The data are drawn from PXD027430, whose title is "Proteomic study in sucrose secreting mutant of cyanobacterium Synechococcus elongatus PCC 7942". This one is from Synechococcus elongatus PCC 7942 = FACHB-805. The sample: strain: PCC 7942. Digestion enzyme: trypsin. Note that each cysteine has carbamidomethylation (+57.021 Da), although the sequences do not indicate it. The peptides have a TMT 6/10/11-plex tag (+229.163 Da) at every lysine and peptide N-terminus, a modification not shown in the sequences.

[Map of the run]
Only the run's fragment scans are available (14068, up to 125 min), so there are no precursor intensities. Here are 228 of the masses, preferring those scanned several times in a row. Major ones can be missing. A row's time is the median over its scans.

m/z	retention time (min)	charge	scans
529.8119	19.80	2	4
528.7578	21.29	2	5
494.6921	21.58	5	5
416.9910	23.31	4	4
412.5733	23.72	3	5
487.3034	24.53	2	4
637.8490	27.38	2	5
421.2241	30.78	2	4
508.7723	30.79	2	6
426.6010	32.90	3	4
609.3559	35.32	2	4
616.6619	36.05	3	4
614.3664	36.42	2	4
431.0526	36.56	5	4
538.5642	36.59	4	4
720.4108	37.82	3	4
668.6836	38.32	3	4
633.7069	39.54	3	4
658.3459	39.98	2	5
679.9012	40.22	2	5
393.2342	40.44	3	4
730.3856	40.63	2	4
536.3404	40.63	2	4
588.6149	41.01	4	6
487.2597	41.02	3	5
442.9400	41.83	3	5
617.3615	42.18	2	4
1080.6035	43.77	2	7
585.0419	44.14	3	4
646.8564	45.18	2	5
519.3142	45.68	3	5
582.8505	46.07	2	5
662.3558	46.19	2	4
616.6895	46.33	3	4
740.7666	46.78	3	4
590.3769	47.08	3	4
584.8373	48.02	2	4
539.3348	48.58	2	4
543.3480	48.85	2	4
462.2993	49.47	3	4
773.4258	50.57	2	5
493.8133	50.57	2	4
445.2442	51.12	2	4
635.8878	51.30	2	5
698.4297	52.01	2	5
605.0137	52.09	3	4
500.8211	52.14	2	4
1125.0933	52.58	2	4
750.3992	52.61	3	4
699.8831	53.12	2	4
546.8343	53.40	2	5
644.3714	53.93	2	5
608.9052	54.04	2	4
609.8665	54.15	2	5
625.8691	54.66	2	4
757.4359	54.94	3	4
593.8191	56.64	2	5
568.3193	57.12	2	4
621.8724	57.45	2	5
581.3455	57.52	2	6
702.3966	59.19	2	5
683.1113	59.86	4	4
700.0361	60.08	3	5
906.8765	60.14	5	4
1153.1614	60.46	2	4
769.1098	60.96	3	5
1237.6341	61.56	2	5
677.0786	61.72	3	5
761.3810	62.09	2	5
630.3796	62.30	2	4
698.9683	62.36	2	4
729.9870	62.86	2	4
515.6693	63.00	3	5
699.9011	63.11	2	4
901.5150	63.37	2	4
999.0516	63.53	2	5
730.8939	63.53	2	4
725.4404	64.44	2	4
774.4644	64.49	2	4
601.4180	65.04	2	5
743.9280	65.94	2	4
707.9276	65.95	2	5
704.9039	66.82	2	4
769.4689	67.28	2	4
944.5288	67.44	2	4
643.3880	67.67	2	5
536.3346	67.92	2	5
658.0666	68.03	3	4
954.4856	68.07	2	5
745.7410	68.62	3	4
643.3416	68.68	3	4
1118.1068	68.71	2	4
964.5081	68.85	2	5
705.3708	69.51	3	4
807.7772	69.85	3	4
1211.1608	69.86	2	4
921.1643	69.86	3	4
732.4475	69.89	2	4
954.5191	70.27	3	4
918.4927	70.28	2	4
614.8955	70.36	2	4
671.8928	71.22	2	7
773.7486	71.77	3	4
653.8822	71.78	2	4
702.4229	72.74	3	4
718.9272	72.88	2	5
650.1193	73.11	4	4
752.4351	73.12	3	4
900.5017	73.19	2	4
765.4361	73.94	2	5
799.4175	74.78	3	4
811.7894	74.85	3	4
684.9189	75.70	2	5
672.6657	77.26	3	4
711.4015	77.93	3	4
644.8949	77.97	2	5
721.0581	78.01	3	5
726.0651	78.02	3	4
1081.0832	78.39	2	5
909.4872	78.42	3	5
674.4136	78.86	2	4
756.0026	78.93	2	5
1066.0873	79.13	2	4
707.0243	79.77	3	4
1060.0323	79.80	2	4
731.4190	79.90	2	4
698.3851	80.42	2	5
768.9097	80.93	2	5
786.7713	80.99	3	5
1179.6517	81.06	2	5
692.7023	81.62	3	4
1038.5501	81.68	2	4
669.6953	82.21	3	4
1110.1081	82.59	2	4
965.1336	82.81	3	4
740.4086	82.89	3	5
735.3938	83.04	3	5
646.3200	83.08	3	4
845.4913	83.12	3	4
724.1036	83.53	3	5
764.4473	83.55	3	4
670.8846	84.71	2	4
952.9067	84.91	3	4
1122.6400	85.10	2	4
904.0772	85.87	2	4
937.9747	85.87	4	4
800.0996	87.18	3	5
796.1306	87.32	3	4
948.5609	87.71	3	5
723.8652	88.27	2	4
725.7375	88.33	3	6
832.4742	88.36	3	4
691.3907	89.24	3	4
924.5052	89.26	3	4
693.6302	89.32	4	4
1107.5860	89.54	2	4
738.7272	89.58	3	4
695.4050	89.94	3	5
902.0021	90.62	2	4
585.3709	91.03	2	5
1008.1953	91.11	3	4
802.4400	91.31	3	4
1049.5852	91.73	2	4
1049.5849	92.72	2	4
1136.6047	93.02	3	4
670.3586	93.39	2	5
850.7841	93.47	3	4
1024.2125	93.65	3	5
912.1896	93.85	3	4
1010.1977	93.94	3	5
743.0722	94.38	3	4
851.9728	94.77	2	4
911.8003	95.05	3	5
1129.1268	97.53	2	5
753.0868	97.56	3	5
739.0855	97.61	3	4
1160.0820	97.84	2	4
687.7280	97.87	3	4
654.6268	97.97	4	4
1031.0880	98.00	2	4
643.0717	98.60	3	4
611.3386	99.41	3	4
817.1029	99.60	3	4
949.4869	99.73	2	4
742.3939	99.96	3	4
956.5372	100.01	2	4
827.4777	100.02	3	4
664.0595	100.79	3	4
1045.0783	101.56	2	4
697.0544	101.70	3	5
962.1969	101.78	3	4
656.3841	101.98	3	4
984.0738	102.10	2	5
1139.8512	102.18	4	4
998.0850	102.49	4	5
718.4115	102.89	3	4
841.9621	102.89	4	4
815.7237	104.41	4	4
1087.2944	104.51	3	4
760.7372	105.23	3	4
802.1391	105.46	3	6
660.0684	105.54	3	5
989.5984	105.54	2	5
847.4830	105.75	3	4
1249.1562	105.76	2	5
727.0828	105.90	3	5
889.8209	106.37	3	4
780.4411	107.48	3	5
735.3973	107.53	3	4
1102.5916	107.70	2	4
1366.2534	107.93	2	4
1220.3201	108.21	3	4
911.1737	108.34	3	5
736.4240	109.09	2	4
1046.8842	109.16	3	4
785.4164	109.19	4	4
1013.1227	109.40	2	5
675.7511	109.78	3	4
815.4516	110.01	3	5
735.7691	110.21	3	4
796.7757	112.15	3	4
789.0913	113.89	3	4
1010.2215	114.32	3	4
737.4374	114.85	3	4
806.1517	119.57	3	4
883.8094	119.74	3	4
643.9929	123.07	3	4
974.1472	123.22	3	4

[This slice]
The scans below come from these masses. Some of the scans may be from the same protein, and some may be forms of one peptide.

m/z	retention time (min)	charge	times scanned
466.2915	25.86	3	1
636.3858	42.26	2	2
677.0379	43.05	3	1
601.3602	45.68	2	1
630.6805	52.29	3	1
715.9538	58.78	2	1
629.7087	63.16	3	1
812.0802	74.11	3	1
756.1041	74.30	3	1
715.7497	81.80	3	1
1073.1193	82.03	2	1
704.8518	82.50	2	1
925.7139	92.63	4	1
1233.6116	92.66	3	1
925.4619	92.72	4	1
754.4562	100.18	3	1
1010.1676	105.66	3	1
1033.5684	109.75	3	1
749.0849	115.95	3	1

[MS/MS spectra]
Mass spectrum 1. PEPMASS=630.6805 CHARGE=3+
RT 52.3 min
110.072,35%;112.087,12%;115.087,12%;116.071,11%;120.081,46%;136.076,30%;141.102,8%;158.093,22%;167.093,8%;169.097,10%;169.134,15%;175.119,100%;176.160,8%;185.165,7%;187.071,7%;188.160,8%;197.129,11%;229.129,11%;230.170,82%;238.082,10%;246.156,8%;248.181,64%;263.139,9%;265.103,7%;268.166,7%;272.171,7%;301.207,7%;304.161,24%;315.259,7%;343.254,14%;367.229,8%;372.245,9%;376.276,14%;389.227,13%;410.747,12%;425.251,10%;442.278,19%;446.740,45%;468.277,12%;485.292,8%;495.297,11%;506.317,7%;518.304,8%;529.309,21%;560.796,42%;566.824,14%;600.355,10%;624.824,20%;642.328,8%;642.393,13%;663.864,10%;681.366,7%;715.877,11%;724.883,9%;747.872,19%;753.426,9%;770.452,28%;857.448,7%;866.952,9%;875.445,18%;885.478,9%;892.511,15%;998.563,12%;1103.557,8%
Peptide matches:
* IYRDDLDQLSPVAR	0.99
From: Phospholipid/glycerol acyltransferase (Synpcc7942_1295, Q31NP4)
Labelled peaks: 112.087 Imm-R-NH3 | 136.076 Imm-Y | 158.093 y1-NH3+ | 169.134 internal PV-CO | 175.119 y1+ | 197.129 internal PV | 229.129 y2-NH3+ | 230.170 tag ion | 246.156 y2+ | 268.166 internal PVA | 315.259 a1+ | 343.254 b1+ | 389.227 b4++ | 425.251 y4-NH3+ | 442.278 y4+ | 446.740 b5++ | 506.317 b2+ | 529.309 y5+ | 560.796 b7++ | 624.824 b8++ | 642.393 y6+ | 681.366 b9++ | 715.877 b10-H2O++ | 724.883 b10++ | 753.426 y7-NH3+ | 770.452 y7+ | 875.445 b5-NH3+ | 885.478 y8+ | 998.563 y9+ | 1103.557 b7-NH3+

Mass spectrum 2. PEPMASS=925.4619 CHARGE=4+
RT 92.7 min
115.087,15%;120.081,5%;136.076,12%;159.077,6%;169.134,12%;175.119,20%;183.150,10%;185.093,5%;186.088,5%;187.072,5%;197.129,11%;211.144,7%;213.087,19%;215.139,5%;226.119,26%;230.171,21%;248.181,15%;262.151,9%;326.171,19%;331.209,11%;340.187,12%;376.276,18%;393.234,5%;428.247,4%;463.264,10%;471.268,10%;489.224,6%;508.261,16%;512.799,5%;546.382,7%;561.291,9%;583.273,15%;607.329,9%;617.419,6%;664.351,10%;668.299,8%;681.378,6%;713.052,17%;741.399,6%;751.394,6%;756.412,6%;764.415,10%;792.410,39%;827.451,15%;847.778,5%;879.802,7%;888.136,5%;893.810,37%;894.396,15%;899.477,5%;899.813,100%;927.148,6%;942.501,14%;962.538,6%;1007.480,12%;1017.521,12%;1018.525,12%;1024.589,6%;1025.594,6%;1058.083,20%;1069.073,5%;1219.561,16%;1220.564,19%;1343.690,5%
Peptide matches:
* YDVGQPQPVEPIELTGVDAELPDLPEGYGESR	0.90
From: Rho termination factor-like N-terminal domain-containing protein (Synpcc7942_0971, Q31PL8)
Labelled peaks: 136.076 Imm-Y | 175.119 y1+ | 230.171 tag ion | 262.151 y2+ | 326.171 internal PVE | 340.187 internal EPI | 393.234 b1+ | 508.261 b2+ | 607.329 b3+ | 664.351 b4+ | 668.299 y6+ | 764.415 a5+ | 792.410 b5+ | 894.396 y8+ | 1007.480 y9+ | 1017.521 b7+ | 1018.525 b7+ isotope | 1219.561 y11+ | 1220.564 y11+ isotope

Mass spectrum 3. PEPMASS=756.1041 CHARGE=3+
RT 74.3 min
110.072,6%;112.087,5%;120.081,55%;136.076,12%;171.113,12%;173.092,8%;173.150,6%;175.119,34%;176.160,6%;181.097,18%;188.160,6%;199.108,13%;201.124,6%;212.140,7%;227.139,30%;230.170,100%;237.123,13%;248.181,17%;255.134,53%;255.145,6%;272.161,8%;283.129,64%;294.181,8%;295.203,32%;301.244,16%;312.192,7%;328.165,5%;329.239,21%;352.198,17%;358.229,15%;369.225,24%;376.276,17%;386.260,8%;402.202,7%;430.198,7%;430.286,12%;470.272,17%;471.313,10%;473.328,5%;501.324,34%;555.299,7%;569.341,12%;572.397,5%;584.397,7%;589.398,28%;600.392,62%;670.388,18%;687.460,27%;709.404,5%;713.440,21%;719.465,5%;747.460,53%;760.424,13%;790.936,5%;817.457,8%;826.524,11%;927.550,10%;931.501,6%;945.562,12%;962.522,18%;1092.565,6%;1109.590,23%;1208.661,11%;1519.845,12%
Peptide matches:
* VTAVFPTLVFGGGSDGKR	0.99
From: NAD-dependent epimerase/dehydratase domain-containing protein (Synpcc7942_1087, Q31PA2)
Labelled peaks: 112.087 Imm-R-NH3 | 120.081 Imm-F | 171.113 internal AV | 173.092 internal TA | 175.119 y1+ | 181.097 internal PT-H2O | 199.108 internal PT | 230.170 tag ion | 272.161 internal TAV | 294.181 internal PTL-H2O | 295.203 y3++ | 301.244 a1+ | 312.192 internal PTL | 329.239 b1+ | 430.286 b2+ | 473.328 a3+ | 501.324 b3+ | 555.299 y9++ | 572.397 a4+ | 589.398 y3+ | 600.392 b4+ | 719.465 a5+ | 747.460 b5+ | 760.424 y13++ | 927.550 b7-H2O+ | 945.562 b7+ | 962.522 y8+ | 1092.565 y9-NH3+ | 1109.590 y9+ | 1208.661 y10+ | 1519.845 y13+
Likely interfering peptide: QLLEIPTLK (2+, m/z 756.99): 376.276 y1+ | 471.313 b2+ | 584.397 b3+ | 687.460 y4+ | 713.440 b4+ | 826.524 b5+

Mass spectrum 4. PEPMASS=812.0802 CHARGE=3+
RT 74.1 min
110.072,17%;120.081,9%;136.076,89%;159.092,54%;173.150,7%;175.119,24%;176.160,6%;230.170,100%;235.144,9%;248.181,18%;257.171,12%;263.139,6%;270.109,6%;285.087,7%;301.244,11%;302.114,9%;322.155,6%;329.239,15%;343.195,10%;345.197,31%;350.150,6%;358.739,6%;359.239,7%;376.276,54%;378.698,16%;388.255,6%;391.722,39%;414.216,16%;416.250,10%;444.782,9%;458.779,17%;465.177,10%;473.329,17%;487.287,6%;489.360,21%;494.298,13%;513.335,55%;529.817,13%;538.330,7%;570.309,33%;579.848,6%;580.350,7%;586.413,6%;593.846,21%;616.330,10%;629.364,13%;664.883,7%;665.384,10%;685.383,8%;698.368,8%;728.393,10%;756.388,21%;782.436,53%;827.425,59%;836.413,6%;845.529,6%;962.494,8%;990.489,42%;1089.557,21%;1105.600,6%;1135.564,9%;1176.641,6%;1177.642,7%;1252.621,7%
Peptide matches:
* DPQWAYVYWDVPGDHK	0.99
From: Rho termination factor-like N-terminal domain-containing protein (Synpcc7942_0971, Q31PL8)
Labelled peaks: 110.072 Imm-H | 136.076 Imm-Y | 159.092 Imm-W | 230.170 tag ion | 235.144 internal YV-CO | 257.171 y2++ | 263.139 internal YV | 270.109 internal PGD | 302.114 internal WD | 322.155 internal YW-CO | 343.195 y4++ | 345.197 b1+ | 350.150 internal YW | 376.276 y1+ | 391.722 y5++ | 465.177 internal YWD | 513.335 y2+ | 570.309 b3+ | 685.383 y4+ | 728.393 a4+ | 756.388 b4+ | 782.436 y5+ | 827.425 b5+ | 962.494 a6+ | 990.489 b6+ | 1089.557 b7+ | 1252.621 b8+
Likely interfering peptide: WAEYGLADLK (2+, m/z 812.46): 487.287 b2+ | 489.360 y2+ | 616.330 b3+ | 836.413 b5+ | 845.529 y6+ | 1135.564 b8+

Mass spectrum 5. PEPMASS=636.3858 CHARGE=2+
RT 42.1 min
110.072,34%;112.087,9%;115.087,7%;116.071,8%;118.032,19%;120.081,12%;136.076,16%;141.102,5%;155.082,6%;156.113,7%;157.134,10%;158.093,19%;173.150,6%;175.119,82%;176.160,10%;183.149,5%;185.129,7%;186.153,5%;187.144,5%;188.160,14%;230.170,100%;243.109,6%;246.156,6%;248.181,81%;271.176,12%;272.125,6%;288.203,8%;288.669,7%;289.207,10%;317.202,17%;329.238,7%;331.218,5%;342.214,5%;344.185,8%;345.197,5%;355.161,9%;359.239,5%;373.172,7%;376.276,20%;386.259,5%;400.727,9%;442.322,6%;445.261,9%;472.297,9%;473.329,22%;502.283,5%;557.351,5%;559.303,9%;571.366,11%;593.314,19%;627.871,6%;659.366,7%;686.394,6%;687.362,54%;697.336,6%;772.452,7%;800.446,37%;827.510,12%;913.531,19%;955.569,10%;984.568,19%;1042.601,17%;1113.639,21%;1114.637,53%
Peptide matches:
* SQGGQLLALR	0.99
From: Rho termination factor-like N-terminal domain-containing protein (Synpcc7942_0971, Q31PL8)
Labelled peaks: 112.087 Imm-R-NH3 | 158.093 y1-NH3+ | 175.119 y1+ | 230.170 tag ion | 243.109 internal QGG | 271.176 y2-NH3+ | 288.203 y2+ | 289.207 a1+ | 317.202 b1+ | 342.214 y3-NH3+ | 359.239 y3+ | 445.261 b2+ | 502.283 b3+ | 559.303 b4+ | 627.871 prec-NH3++ | 659.366 a5+ | 687.362 b5+ | 772.452 a6+ | 800.446 b6+ | 827.510 y8+ | 913.531 b7+ | 955.569 y9+ | 984.568 b8+

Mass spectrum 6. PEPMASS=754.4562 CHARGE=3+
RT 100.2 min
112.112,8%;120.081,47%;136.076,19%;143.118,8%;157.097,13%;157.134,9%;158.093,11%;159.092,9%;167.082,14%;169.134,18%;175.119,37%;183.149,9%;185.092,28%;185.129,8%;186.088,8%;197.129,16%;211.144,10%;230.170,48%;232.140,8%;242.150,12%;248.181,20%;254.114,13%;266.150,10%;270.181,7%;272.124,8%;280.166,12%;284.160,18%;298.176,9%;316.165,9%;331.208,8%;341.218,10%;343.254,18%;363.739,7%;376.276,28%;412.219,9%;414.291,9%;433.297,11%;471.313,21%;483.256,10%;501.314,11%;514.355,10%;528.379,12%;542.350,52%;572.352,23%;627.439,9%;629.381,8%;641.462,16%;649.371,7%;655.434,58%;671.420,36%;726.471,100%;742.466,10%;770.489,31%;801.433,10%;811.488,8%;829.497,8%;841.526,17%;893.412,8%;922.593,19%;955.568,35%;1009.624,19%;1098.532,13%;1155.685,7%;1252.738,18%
Peptide matches:
* LQAIAPVSPSINAVVAAVVGR	0.99
From: Curli production assembly/transport component CsgG (Synpcc7942_1695, Q31MJ4)
Labelled peaks: 157.097 internal VG | 157.134 internal AI-CO | 158.093 y1-NH3+ | 167.082 internal SP-H2O | 169.134 internal PV-CO | 175.119 y1+ | 185.092 internal SP | 185.129 internal AI | 186.088 internal NA | 197.129 internal PV | 230.170 tag ion | 232.140 y2+ | 242.150 internal VAA | 254.114 internal SPS-H2O | 266.150 internal PVS-H2O | 270.181 internal AVV | 272.124 internal SPS | 280.166 internal PSI-H2O | 284.160 internal PVS | 298.176 internal PSI | 331.208 y3+ | 341.218 internal AVVA | 343.254 b1+ | 412.219 internal PSIN | 471.313 b2+ | 483.256 internal PSINA | 501.314 y5+ | 514.355 a3+ | 542.350 b3+ | 572.352 y6+ | 627.439 a4+ | 655.434 b4+ | 671.420 y7+ | 726.471 b5+ | 770.489 y8+ | 841.526 y9+ | 922.593 b7+ | 955.568 y10+ | 1009.624 b8+ | 1155.685 y12+ | 1252.738 y13+
Likely interfering peptide: IAASGLSISELVSTAWDSAR (3+, m/z 755.08): 414.291 b2+ | 629.381 b5+ | 742.466 b6+ | 829.497 b7+ | 893.412 y8+

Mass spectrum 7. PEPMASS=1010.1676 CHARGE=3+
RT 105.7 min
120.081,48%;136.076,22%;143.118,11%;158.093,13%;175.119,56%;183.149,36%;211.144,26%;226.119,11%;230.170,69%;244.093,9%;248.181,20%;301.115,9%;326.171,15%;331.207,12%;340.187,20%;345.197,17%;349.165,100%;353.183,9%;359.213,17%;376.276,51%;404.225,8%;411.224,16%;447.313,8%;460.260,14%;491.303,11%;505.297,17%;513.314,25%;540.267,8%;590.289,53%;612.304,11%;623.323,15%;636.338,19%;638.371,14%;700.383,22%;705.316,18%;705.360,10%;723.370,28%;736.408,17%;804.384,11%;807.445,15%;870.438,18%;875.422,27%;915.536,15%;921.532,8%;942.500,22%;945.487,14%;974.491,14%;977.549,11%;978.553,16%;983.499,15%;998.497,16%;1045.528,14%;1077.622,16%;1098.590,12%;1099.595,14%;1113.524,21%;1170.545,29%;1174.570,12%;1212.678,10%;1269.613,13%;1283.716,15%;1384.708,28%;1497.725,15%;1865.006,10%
Peptide matches:
* FQMSFQDGVLDFPIEAVAVDGEQTR	0.99
From: Rho termination factor-like N-terminal domain-containing protein (Synpcc7942_0971, Q31PL8)
Labelled peaks: 120.081 Imm-F | 158.093 y1-NH3+ | 175.119 y1+ | 230.170 tag ion | 301.115 internal QDG | 340.187 internal PIE | 404.225 y3+ | 411.224 internal PIEA | 505.297 b2+ | 590.289 y5+ | 636.338 b3+ | 705.316 y6+ | 705.360 b4-H2O+ | 723.370 b4+ | 804.384 y7+ | 870.438 b5+ | 875.422 y8+ | 974.491 y9+ | 998.497 b6+ | 1045.528 y10+ | 1113.524 b7+ | 1170.545 b8+ | 1174.570 y11+ | 1269.613 b9+ | 1384.708 y13+ | 1497.725 b11+
Likely interfering peptide: ETYLALGVPGASVAEGVR (2+, m/z 1009.56): 331.207 y3+ | 460.260 b2+ | 623.323 b3+ | 736.408 b4+ | 807.445 b5+ | 942.500 y10+ | 977.549 b7+ | 1098.590 y12+

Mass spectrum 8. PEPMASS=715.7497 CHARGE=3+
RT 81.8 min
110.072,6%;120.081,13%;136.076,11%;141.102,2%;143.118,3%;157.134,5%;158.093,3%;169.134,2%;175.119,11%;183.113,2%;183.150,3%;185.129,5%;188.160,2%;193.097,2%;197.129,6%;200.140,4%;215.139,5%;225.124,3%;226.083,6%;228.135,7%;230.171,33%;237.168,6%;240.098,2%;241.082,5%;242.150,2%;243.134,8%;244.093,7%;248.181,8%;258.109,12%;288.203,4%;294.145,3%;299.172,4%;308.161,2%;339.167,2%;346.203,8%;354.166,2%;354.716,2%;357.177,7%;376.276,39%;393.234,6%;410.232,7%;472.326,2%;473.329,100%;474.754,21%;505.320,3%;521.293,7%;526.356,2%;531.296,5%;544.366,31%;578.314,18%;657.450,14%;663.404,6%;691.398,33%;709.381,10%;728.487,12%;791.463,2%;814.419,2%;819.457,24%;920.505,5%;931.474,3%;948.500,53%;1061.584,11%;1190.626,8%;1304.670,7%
Peptide matches:
* YQGLQEIENLAIAPK	0.99
From: NAD-dependent epimerase/dehydratase domain-containing protein (Synpcc7942_1087, Q31PA2)
Labelled peaks: 136.076 Imm-Y | 157.134 internal LA-CO | 185.129 internal LA | 200.140 internal NL-CO | 215.139 internal EI-CO | 225.124 internal EI-H2O | 226.083 internal EN-H2O | 228.135 internal NL | 230.171 tag ion | 237.168 y2++ | 240.098 internal QE-H2O | 242.150 internal LQ | 243.134 internal EI | 244.093 internal EN | 258.109 internal QE | 299.172 internal QGL | 339.167 internal IEN-H2O | 357.177 internal IEN | 376.276 y1+ | 393.234 b1+ | 473.329 y2+ | 521.293 b2+ | 526.356 y3-H2O+ | 544.366 y3+ | 578.314 b3+ | 657.450 y4+ | 663.404 a4+ | 691.398 b4+ | 728.487 y5+ | 791.463 a5+ | 819.457 b5+ | 920.505 a6+ | 931.474 b6-NH3+ | 948.500 b6+ | 1061.584 b7+ | 1190.626 b8+ | 1304.670 b9+

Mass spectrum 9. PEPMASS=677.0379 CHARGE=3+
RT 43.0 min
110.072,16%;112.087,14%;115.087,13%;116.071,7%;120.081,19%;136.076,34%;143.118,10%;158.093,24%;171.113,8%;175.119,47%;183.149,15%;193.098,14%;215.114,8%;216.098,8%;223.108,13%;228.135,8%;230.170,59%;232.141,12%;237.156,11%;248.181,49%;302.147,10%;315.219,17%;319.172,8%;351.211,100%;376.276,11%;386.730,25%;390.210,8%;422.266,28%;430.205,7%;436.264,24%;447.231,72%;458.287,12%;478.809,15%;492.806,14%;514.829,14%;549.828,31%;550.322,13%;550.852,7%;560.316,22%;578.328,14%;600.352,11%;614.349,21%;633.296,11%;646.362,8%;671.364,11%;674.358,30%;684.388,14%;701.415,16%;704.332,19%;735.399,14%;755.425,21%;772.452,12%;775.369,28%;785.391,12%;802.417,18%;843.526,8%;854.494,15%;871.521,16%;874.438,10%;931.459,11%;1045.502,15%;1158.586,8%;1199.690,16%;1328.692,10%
Peptide matches:
* SRIDAVLNEQNLGASGR	0.99
From: Curli production assembly/transport component CsgG (Synpcc7942_1695, Q31MJ4)
Labelled peaks: 112.087 Imm-R-NH3 | 143.118 internal AV-CO | 158.093 y1-NH3+ | 171.113 internal AV | 175.119 y1+ | 215.114 y2-NH3+ | 216.098 internal GAS | 228.135 internal LN | 230.170 tag ion | 232.141 y2+ | 237.156 b2++ | 302.147 y3-NH3+ | 319.172 y3+ | 351.211 b4++ | 386.730 b5++ | 390.210 y4+ | 430.205 y5-NH3+ | 436.264 b6++ | 447.231 y5+ | 492.806 b7++ | 549.828 b8++ | 560.316 y6+ | 614.349 b9++ | 671.364 prec-NH3+++ | 674.358 y7+ | 684.388 b4-NH3+ | 701.415 b4+ | 735.399 b11++ | 755.425 b5-NH3+ | 772.452 b5+ | 785.391 y8-NH3+ | 802.417 y8+ | 843.526 a6+ | 854.494 b6-NH3+ | 871.521 b6+ | 931.459 y9+ | 1045.502 y10+ | 1158.586 y11+ | 1328.692 y13+

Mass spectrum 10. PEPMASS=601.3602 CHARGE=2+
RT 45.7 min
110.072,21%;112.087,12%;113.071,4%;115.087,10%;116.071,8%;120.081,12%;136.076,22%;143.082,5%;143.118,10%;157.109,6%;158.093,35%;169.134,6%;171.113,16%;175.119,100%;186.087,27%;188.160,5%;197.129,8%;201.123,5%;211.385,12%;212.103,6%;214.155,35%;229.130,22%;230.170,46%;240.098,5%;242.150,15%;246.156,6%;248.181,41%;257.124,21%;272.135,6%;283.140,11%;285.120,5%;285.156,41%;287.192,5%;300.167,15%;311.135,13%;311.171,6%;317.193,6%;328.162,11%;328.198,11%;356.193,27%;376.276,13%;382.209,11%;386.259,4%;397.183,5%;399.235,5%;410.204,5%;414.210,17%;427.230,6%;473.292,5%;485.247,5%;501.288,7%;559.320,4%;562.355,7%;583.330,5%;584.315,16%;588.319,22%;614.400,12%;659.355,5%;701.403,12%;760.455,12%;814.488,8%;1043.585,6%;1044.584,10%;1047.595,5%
Peptide matches:
* GVSDILVNR	0.99
From: Curli production assembly/transport component CsgG (Synpcc7942_1695, Q31MJ4)
Labelled peaks: 112.087 Imm-R-NH3 | 157.109 y1-H2O+ | 158.093 y1-NH3+ | 175.119 y1+ | 230.170 tag ion | 272.135 y2-NH3+ | 287.192 b1+ | 386.259 b2+ | 473.292 b3+ | 588.319 b4+ | 614.400 y5+ | 701.403 b5+ | 814.488 b6+

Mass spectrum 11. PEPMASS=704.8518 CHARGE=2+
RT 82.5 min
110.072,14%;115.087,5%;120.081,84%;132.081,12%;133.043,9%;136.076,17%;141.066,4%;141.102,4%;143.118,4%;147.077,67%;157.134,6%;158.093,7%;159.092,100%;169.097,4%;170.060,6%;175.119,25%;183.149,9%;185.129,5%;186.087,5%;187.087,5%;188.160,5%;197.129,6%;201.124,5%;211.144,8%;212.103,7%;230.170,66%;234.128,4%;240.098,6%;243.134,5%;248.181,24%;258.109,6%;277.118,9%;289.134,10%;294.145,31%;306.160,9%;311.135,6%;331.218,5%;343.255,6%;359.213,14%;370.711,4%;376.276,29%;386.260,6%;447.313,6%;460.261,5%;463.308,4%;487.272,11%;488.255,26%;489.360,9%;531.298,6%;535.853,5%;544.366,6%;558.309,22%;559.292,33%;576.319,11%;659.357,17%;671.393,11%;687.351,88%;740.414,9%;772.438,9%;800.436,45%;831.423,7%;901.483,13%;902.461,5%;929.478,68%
Peptide matches:
* EEAQLEWFQ	0.99
From: Rho termination factor-like N-terminal domain-containing protein (Synpcc7942_0971, Q31PL8)
Labelled peaks: 120.081 Imm-F | 147.077 y1+ | 159.092 Imm-W | 230.170 tag ion | 243.134 internal LE | 277.118 y2-NH3+ | 294.145 y2+ | 331.218 a1+ | 359.213 b1+ | 460.261 a2+ | 488.255 b2+ | 531.298 a3+ | 559.292 b3+ | 659.357 a4+ | 687.351 b4+ | 772.438 a5+ | 800.436 b5+ | 901.483 a6+ | 929.478 b6+

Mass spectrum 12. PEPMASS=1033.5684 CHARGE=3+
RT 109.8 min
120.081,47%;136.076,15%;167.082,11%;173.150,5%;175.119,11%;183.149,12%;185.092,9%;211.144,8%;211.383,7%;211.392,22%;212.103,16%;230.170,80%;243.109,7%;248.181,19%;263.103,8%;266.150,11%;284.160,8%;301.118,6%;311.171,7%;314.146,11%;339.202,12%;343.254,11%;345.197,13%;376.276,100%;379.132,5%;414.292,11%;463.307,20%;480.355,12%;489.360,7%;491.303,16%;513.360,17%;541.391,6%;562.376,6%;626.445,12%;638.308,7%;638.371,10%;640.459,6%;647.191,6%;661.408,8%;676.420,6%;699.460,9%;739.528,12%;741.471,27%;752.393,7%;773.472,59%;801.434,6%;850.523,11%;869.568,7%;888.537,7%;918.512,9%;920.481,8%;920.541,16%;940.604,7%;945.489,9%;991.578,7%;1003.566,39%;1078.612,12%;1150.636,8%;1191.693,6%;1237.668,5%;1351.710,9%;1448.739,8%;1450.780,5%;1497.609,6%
Peptide matches:
* IAVLDFDFSNVSSPSVLSAFPNVSK	0.99
From: Curli production assembly/transport component CsgG (Synpcc7942_1695, Q31MJ4)
Labelled peaks: 120.081 Imm-F | 167.082 internal SP-H2O | 185.092 internal SP | 212.103 internal PN | 230.170 tag ion | 263.103 internal DF | 266.150 internal PSV-H2O | 284.160 internal PSV | 311.171 internal PNV | 343.254 b1+ | 376.276 y1+ | 414.292 b2+ | 463.307 y2+ | 513.360 b3+ | 562.376 y3+ | 626.445 b4+ | 676.420 y4+ | 741.471 b5+ | 773.472 y5+ | 888.537 b6+ | 920.541 y6+ | 991.578 y7+ | 1003.566 b7+ | 1078.612 y8+ | 1150.636 b8+ | 1191.693 y9+ | 1237.668 b9+ | 1351.710 b10+ | 1450.780 b11+

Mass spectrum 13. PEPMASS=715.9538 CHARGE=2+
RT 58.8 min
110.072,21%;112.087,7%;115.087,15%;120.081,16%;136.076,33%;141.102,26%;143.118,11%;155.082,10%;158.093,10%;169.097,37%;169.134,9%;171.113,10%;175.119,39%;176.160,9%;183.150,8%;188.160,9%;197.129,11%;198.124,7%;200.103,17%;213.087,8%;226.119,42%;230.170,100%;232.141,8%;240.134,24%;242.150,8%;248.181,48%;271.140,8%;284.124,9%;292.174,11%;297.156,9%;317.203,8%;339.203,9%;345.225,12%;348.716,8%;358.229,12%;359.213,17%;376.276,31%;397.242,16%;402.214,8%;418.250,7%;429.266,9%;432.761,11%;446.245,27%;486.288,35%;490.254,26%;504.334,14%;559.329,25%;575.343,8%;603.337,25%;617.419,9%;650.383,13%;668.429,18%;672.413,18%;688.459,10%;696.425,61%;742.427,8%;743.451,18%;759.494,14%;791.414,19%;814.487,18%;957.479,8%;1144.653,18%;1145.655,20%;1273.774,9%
Peptide matches:
* SELIAAIQK	0.99
From: Rho termination factor-like N-terminal domain-containing protein (Synpcc7942_0971, Q31PL8)
Labelled peaks: 230.170 tag ion | 317.203 b1+ | 376.276 y1+ | 418.250 a2+ | 446.245 b2+ | 504.334 y2+ | 559.329 b3+ | 617.419 y3+ | 672.413 b4+ | 688.459 y4+ | 743.451 b5+ | 759.494 y5+ | 814.487 b6+

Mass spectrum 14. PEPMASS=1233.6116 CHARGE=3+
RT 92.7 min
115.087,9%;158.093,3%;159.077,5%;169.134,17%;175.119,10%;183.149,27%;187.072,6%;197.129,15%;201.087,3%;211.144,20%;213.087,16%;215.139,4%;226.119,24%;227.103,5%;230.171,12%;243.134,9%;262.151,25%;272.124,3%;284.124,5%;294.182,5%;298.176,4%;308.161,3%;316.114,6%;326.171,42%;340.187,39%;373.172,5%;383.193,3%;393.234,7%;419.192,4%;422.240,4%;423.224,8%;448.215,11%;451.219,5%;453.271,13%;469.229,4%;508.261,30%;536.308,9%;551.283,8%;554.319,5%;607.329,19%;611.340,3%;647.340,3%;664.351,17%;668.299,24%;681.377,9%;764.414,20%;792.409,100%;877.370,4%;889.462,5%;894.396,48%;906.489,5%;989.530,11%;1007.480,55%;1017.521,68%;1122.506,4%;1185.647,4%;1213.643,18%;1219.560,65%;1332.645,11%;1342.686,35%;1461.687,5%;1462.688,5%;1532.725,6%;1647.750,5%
Same neutral mass as scan 2, at another charge and at about the same time. The peaks in common include that scan's b5+, b7+, y1+, y2+, y6+, y8+, y9+ and y11+.
Peptide matches:
* YDVGQPQPVEPIELTGVDAELPDLPEGYGESR	0.99
From: Rho termination factor-like N-terminal domain-containing protein (Synpcc7942_0971, Q31PL8)
Labelled peaks: 158.093 y1-NH3+ | 159.077 internal TG | 169.134 internal PV-CO | 175.119 y1+ | 183.149 internal PI-CO | 187.072 internal DA | 197.129 internal PV | 201.087 internal AE | 211.144 internal PI | 213.087 internal PD | 215.139 internal LT | 226.119 internal QP | 227.103 internal EP | 230.171 tag ion | 243.134 internal IE | 262.151 y2+ | 272.124 internal DVG | 284.124 internal PEG | 308.161 internal PVE-H2O | 316.114 internal DAE | 326.171 internal PVE | 340.187 internal EPI | 373.172 internal TGVD | 393.234 b1+ | 422.240 internal PQPV | 423.224 internal PVEP | 448.215 y4+ | 453.271 internal PIEL | 469.229 internal EPIE | 508.261 b2+ | 536.308 internal PVEPI | 551.283 internal PQPVE | 554.319 internal PIELT | 607.329 b3+ | 611.340 internal PIELTG | 664.351 b4+ | 668.299 y6+ | 764.414 a5+ | 792.409 b5+ | 877.370 y8-NH3+ | 889.462 b6+ | 894.396 y8+ | 989.530 a7+ | 1007.480 y9+ | 1017.521 b7+ | 1122.506 y10+ | 1185.647 a9+ | 1213.643 b9+ | 1219.560 y11+ | 1332.645 y12+ | 1342.686 b10+ | 1461.687 y13+ | 1462.688 y13+ isotope | 1532.725 y14+ | 1647.750 y15+

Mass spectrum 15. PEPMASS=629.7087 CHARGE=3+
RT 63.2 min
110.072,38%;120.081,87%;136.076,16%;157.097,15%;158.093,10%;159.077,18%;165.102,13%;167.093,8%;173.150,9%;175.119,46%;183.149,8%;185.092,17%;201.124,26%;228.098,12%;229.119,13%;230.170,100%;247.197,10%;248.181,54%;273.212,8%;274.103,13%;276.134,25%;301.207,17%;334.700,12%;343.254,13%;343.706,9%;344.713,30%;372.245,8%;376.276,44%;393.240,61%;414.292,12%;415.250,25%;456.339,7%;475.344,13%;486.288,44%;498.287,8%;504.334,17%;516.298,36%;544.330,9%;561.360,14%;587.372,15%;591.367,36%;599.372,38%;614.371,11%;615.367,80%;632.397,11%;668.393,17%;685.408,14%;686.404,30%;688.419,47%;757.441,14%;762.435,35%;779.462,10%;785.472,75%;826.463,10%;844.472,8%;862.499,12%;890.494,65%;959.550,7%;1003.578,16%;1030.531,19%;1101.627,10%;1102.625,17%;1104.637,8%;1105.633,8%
Peptide matches:
* GQTVFQLVPPSQK	0.99
From: Rho termination factor-like N-terminal domain-containing protein (Synpcc7942_0971, Q31PL8)
Labelled peaks: 120.081 Imm-F | 157.097 internal PS-CO | 185.092 internal PS | 201.124 internal TV | 230.170 tag ion | 276.134 internal FQ | 344.713 y4++ | 376.276 y1+ | 393.240 y5++ | 415.250 b2+ | 498.287 b3-H2O+ | 504.334 y2+ | 516.298 b3+ | 587.372 a4+ | 591.367 y3+ | 615.367 b4+ | 688.419 y4+ | 762.435 b5+ | 785.472 y5+ | 862.499 a6+ | 890.494 b6+ | 1003.578 b7+

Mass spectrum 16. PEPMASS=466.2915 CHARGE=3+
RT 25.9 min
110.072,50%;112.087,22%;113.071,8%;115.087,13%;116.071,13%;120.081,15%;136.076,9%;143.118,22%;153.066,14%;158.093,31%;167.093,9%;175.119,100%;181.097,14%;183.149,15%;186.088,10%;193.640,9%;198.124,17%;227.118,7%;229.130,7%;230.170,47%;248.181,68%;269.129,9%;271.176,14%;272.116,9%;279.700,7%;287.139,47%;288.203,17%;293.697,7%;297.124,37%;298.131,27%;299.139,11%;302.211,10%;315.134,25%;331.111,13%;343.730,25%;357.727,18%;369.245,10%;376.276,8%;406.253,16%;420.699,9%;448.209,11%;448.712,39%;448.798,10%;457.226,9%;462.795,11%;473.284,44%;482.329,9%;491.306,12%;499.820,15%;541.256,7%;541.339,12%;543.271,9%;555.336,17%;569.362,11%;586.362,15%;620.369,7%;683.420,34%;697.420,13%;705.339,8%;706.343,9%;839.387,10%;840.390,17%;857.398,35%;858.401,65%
Peptide matches:
* RLSQPIGQIR	0.99
From: Curli production assembly/transport component CsgG (Synpcc7942_1695, Q31MJ4)
Labelled peaks: 112.087 Imm-R-NH3 | 158.093 y1-NH3+ | 175.119 y1+ | 193.640 b1++ | 230.170 tag ion | 271.176 y2-NH3+ | 288.203 y2+ | 293.697 b3++ | 357.727 b4++ | 406.253 b5++ | 462.795 b6++ | 473.284 y4+ | 482.329 b2-NH3+ | 491.306 b7++ | 555.336 b8++ | 569.362 b3-NH3+ | 586.362 y5+ | 683.420 y6+ | 697.420 b4-NH3+

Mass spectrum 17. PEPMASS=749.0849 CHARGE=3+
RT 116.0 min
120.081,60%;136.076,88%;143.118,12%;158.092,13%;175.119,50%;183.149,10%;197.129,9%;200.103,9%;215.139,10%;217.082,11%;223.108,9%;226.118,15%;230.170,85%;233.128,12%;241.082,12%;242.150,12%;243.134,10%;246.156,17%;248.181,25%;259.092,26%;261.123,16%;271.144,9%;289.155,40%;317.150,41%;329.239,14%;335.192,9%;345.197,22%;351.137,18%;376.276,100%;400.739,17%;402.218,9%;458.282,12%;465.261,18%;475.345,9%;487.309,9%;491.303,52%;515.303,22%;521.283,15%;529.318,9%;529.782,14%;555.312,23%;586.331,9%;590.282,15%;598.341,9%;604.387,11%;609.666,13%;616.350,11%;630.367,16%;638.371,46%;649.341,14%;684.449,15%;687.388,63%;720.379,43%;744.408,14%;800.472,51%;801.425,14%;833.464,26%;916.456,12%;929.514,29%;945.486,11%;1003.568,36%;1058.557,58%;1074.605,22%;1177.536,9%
Peptide matches:
* VEATGIEELAGLLAQFQAR	0.99
From: Phospholipid/glycerol acyltransferase (Synpcc7942_1295, Q31NP4)
Labelled peaks: 120.081 Imm-F | 158.092 y1-NH3+ | 175.119 y1+ | 230.170 tag ion | 242.150 internal LAG | 246.156 y2+ | 329.239 b1+ | 458.282 b2+ | 465.261 y8-NH3++ | 521.283 y4+ | 529.318 b3+ | 630.367 b4+ | 649.341 y5+ | 687.388 b5+ | 720.379 y6+ | 800.472 b6+ | 833.464 y7+ | 929.514 b7+ | 1003.568 y9+ | 1058.557 b8+ | 1074.605 y10+

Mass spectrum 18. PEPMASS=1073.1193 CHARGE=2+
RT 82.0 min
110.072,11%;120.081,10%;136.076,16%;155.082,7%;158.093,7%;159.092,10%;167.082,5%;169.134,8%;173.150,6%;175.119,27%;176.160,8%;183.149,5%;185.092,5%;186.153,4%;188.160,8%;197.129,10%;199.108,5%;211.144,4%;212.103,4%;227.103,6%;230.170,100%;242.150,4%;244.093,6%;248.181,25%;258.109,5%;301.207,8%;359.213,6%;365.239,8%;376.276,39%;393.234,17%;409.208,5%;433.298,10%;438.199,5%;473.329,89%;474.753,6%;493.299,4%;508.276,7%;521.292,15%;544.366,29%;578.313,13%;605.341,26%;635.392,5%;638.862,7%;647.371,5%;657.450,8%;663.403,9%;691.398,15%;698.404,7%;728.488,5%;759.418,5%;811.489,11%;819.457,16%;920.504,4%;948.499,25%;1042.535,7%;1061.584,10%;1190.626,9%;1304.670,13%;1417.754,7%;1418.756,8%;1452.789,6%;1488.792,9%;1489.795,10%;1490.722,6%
Same neutral mass as scan 8, in a different charge state and at about the same time. Shared peaks include that scan's b7+, b8+, b9+, y1+, y2+, y3+, y4+ and y5+.
Peptide matches:
* YQGLQEIENLAIAPK	0.99
From: NAD-dependent epimerase/dehydratase domain-containing protein (Synpcc7942_1087, Q31PA2)
Labelled peaks: 136.076 Imm-Y | 230.170 tag ion | 242.150 internal LQ | 244.093 internal EN | 258.109 internal QE | 365.239 a1+ | 376.276 y1+ | 393.234 b1+ | 473.329 y2+ | 493.299 a2+ | 521.292 b2+ | 544.366 y3+ | 578.313 b3+ | 657.450 y4+ | 663.403 a4+ | 691.398 b4+ | 728.488 y5+ | 819.457 b5+ | 920.504 a6+ | 948.499 b6+ | 1061.584 b7+ | 1190.626 b8+ | 1304.670 b9+ | 1417.754 b10+ | 1418.756 b10+ isotope | 1488.792 b11+ | 1489.795 b11+ isotope

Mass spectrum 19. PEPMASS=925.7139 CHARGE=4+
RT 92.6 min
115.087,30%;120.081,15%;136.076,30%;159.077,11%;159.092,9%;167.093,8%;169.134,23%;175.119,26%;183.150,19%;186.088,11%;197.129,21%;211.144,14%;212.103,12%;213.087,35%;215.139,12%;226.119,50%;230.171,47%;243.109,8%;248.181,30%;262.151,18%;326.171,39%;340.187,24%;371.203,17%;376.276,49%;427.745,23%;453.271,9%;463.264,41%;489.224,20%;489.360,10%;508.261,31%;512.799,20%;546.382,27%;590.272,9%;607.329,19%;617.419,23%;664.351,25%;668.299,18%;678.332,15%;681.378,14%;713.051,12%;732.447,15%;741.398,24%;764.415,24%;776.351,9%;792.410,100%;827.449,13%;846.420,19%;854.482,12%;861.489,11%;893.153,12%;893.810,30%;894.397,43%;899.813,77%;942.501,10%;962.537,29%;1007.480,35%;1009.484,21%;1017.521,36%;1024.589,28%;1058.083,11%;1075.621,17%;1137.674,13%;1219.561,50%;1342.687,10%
Peptide matches:
* YDVGQPQPVEPIELTGVDAELPDLPEGYGESR as its M+1 isotope	0.90
From: Rho termination factor-like N-terminal domain-containing protein (Synpcc7942_0971, Q31PL8)
Labelled peaks: 136.076 Imm-Y | 175.119 y1+ | 230.171 tag ion | 262.151 y2+ | 326.171 internal PVE | 340.187 internal EPI | 453.271 internal PIEL | 508.261 b2+ | 607.329 b3+ | 664.351 b4+ | 668.299 y6+ | 764.415 a5+ | 792.410 b5+ | 894.397 y8+ | 1007.480 y9+ | 1009.484 y19++ | 1017.521 b7+ | 1219.561 y11+ | 1342.687 b10+

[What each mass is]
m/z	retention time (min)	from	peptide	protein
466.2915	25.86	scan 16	RLSQPIGQIR	Curli production assembly/transport component CsgG (Q31MJ4)
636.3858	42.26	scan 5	SQGGQLLALR	Rho termination factor-like N-terminal domain-containing protein (Q31PL8)
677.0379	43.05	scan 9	SRIDAVLNEQNLGASGR	Curli production assembly/transport component CsgG (Q31MJ4)
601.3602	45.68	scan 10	GVSDILVNR	Curli production assembly/transport component CsgG (Q31MJ4)
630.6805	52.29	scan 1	IYRDDLDQLSPVAR	Phospholipid/glycerol acyltransferase (Q31NP4)
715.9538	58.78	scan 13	SELIAAIQK	Rho termination factor-like N-terminal domain-containing protein (Q31PL8)
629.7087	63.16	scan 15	GQTVFQLVPPSQK	Rho termination factor-like N-terminal domain-containing protein (Q31PL8)
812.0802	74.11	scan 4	DPQWAYVYWDVPGDHK	Rho termination factor-like N-terminal domain-containing protein (Q31PL8)
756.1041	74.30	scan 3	VTAVFPTLVFGGGSDGKR	NAD-dependent epimerase/dehydratase domain-containing protein (Q31PA2)
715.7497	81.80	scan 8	YQGLQEIENLAIAPK	NAD-dependent epimerase/dehydratase domain-containing protein (Q31PA2)
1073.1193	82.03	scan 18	YQGLQEIENLAIAPK	NAD-dependent epimerase/dehydratase domain-containing protein (Q31PA2)
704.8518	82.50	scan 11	EEAQLEWFQ	Rho termination factor-like N-terminal domain-containing protein (Q31PL8)
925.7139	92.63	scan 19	YDVGQPQPVEPIELTGVDAELPDLPEGYGESR as its M+1 isotope	Rho termination factor-like N-terminal domain-containing protein (Q31PL8)
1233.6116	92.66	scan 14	YDVGQPQPVEPIELTGVDAELPDLPEGYGESR	Rho termination factor-like N-terminal domain-containing protein (Q31PL8)
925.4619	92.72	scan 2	YDVGQPQPVEPIELTGVDAELPDLPEGYGESR	Rho termination factor-like N-terminal domain-containing protein (Q31PL8)
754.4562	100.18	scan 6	LQAIAPVSPSINAVVAAVVGR	Curli production assembly/transport component CsgG (Q31MJ4)
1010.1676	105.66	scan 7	FQMSFQDGVLDFPIEAVAVDGEQTR	Rho termination factor-like N-terminal domain-containing protein (Q31PL8)
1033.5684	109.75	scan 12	IAVLDFDFSNVSSPSVLSAFPNVSK	Curli production assembly/transport component CsgG (Q31MJ4)
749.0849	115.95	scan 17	VEATGIEELAGLLAQFQAR	Phospholipid/glycerol acyltransferase (Q31NP4)

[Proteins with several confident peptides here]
- Scans 1 and 17: 2 peptides of Phospholipid/glycerol acyltransferase (Synpcc7942_1295, Q31NP4). These scans cover residues 44-62 and 334-347 of its 462 residues.
- Scans 2, 4, 5, 7, 11, 13, 14, 15 and 19: 7 peptides of Rho termination factor-like N-terminal domain-containing protein (Synpcc7942_0971, Q31PL8). These scans cover residues 70-78, 104-135, 142-157, 162-171, 259-271, 401-425 and 444-452 of its 452 residues.
- Scans 3, 8 and 18: 2 peptides of NAD-dependent epimerase/dehydratase domain-containing protein (Synpcc7942_1087, Q31PA2). These scans cover residues 140-172 of its 324 residues.
- Scans 6, 9, 10, 12 and 16: 5 peptides of Curli production assembly/transport component CsgG (Synpcc7942_1695, Q31MJ4). These scans cover residues 51-84, 97-113, 236-256 and 294-303 of its 332 residues.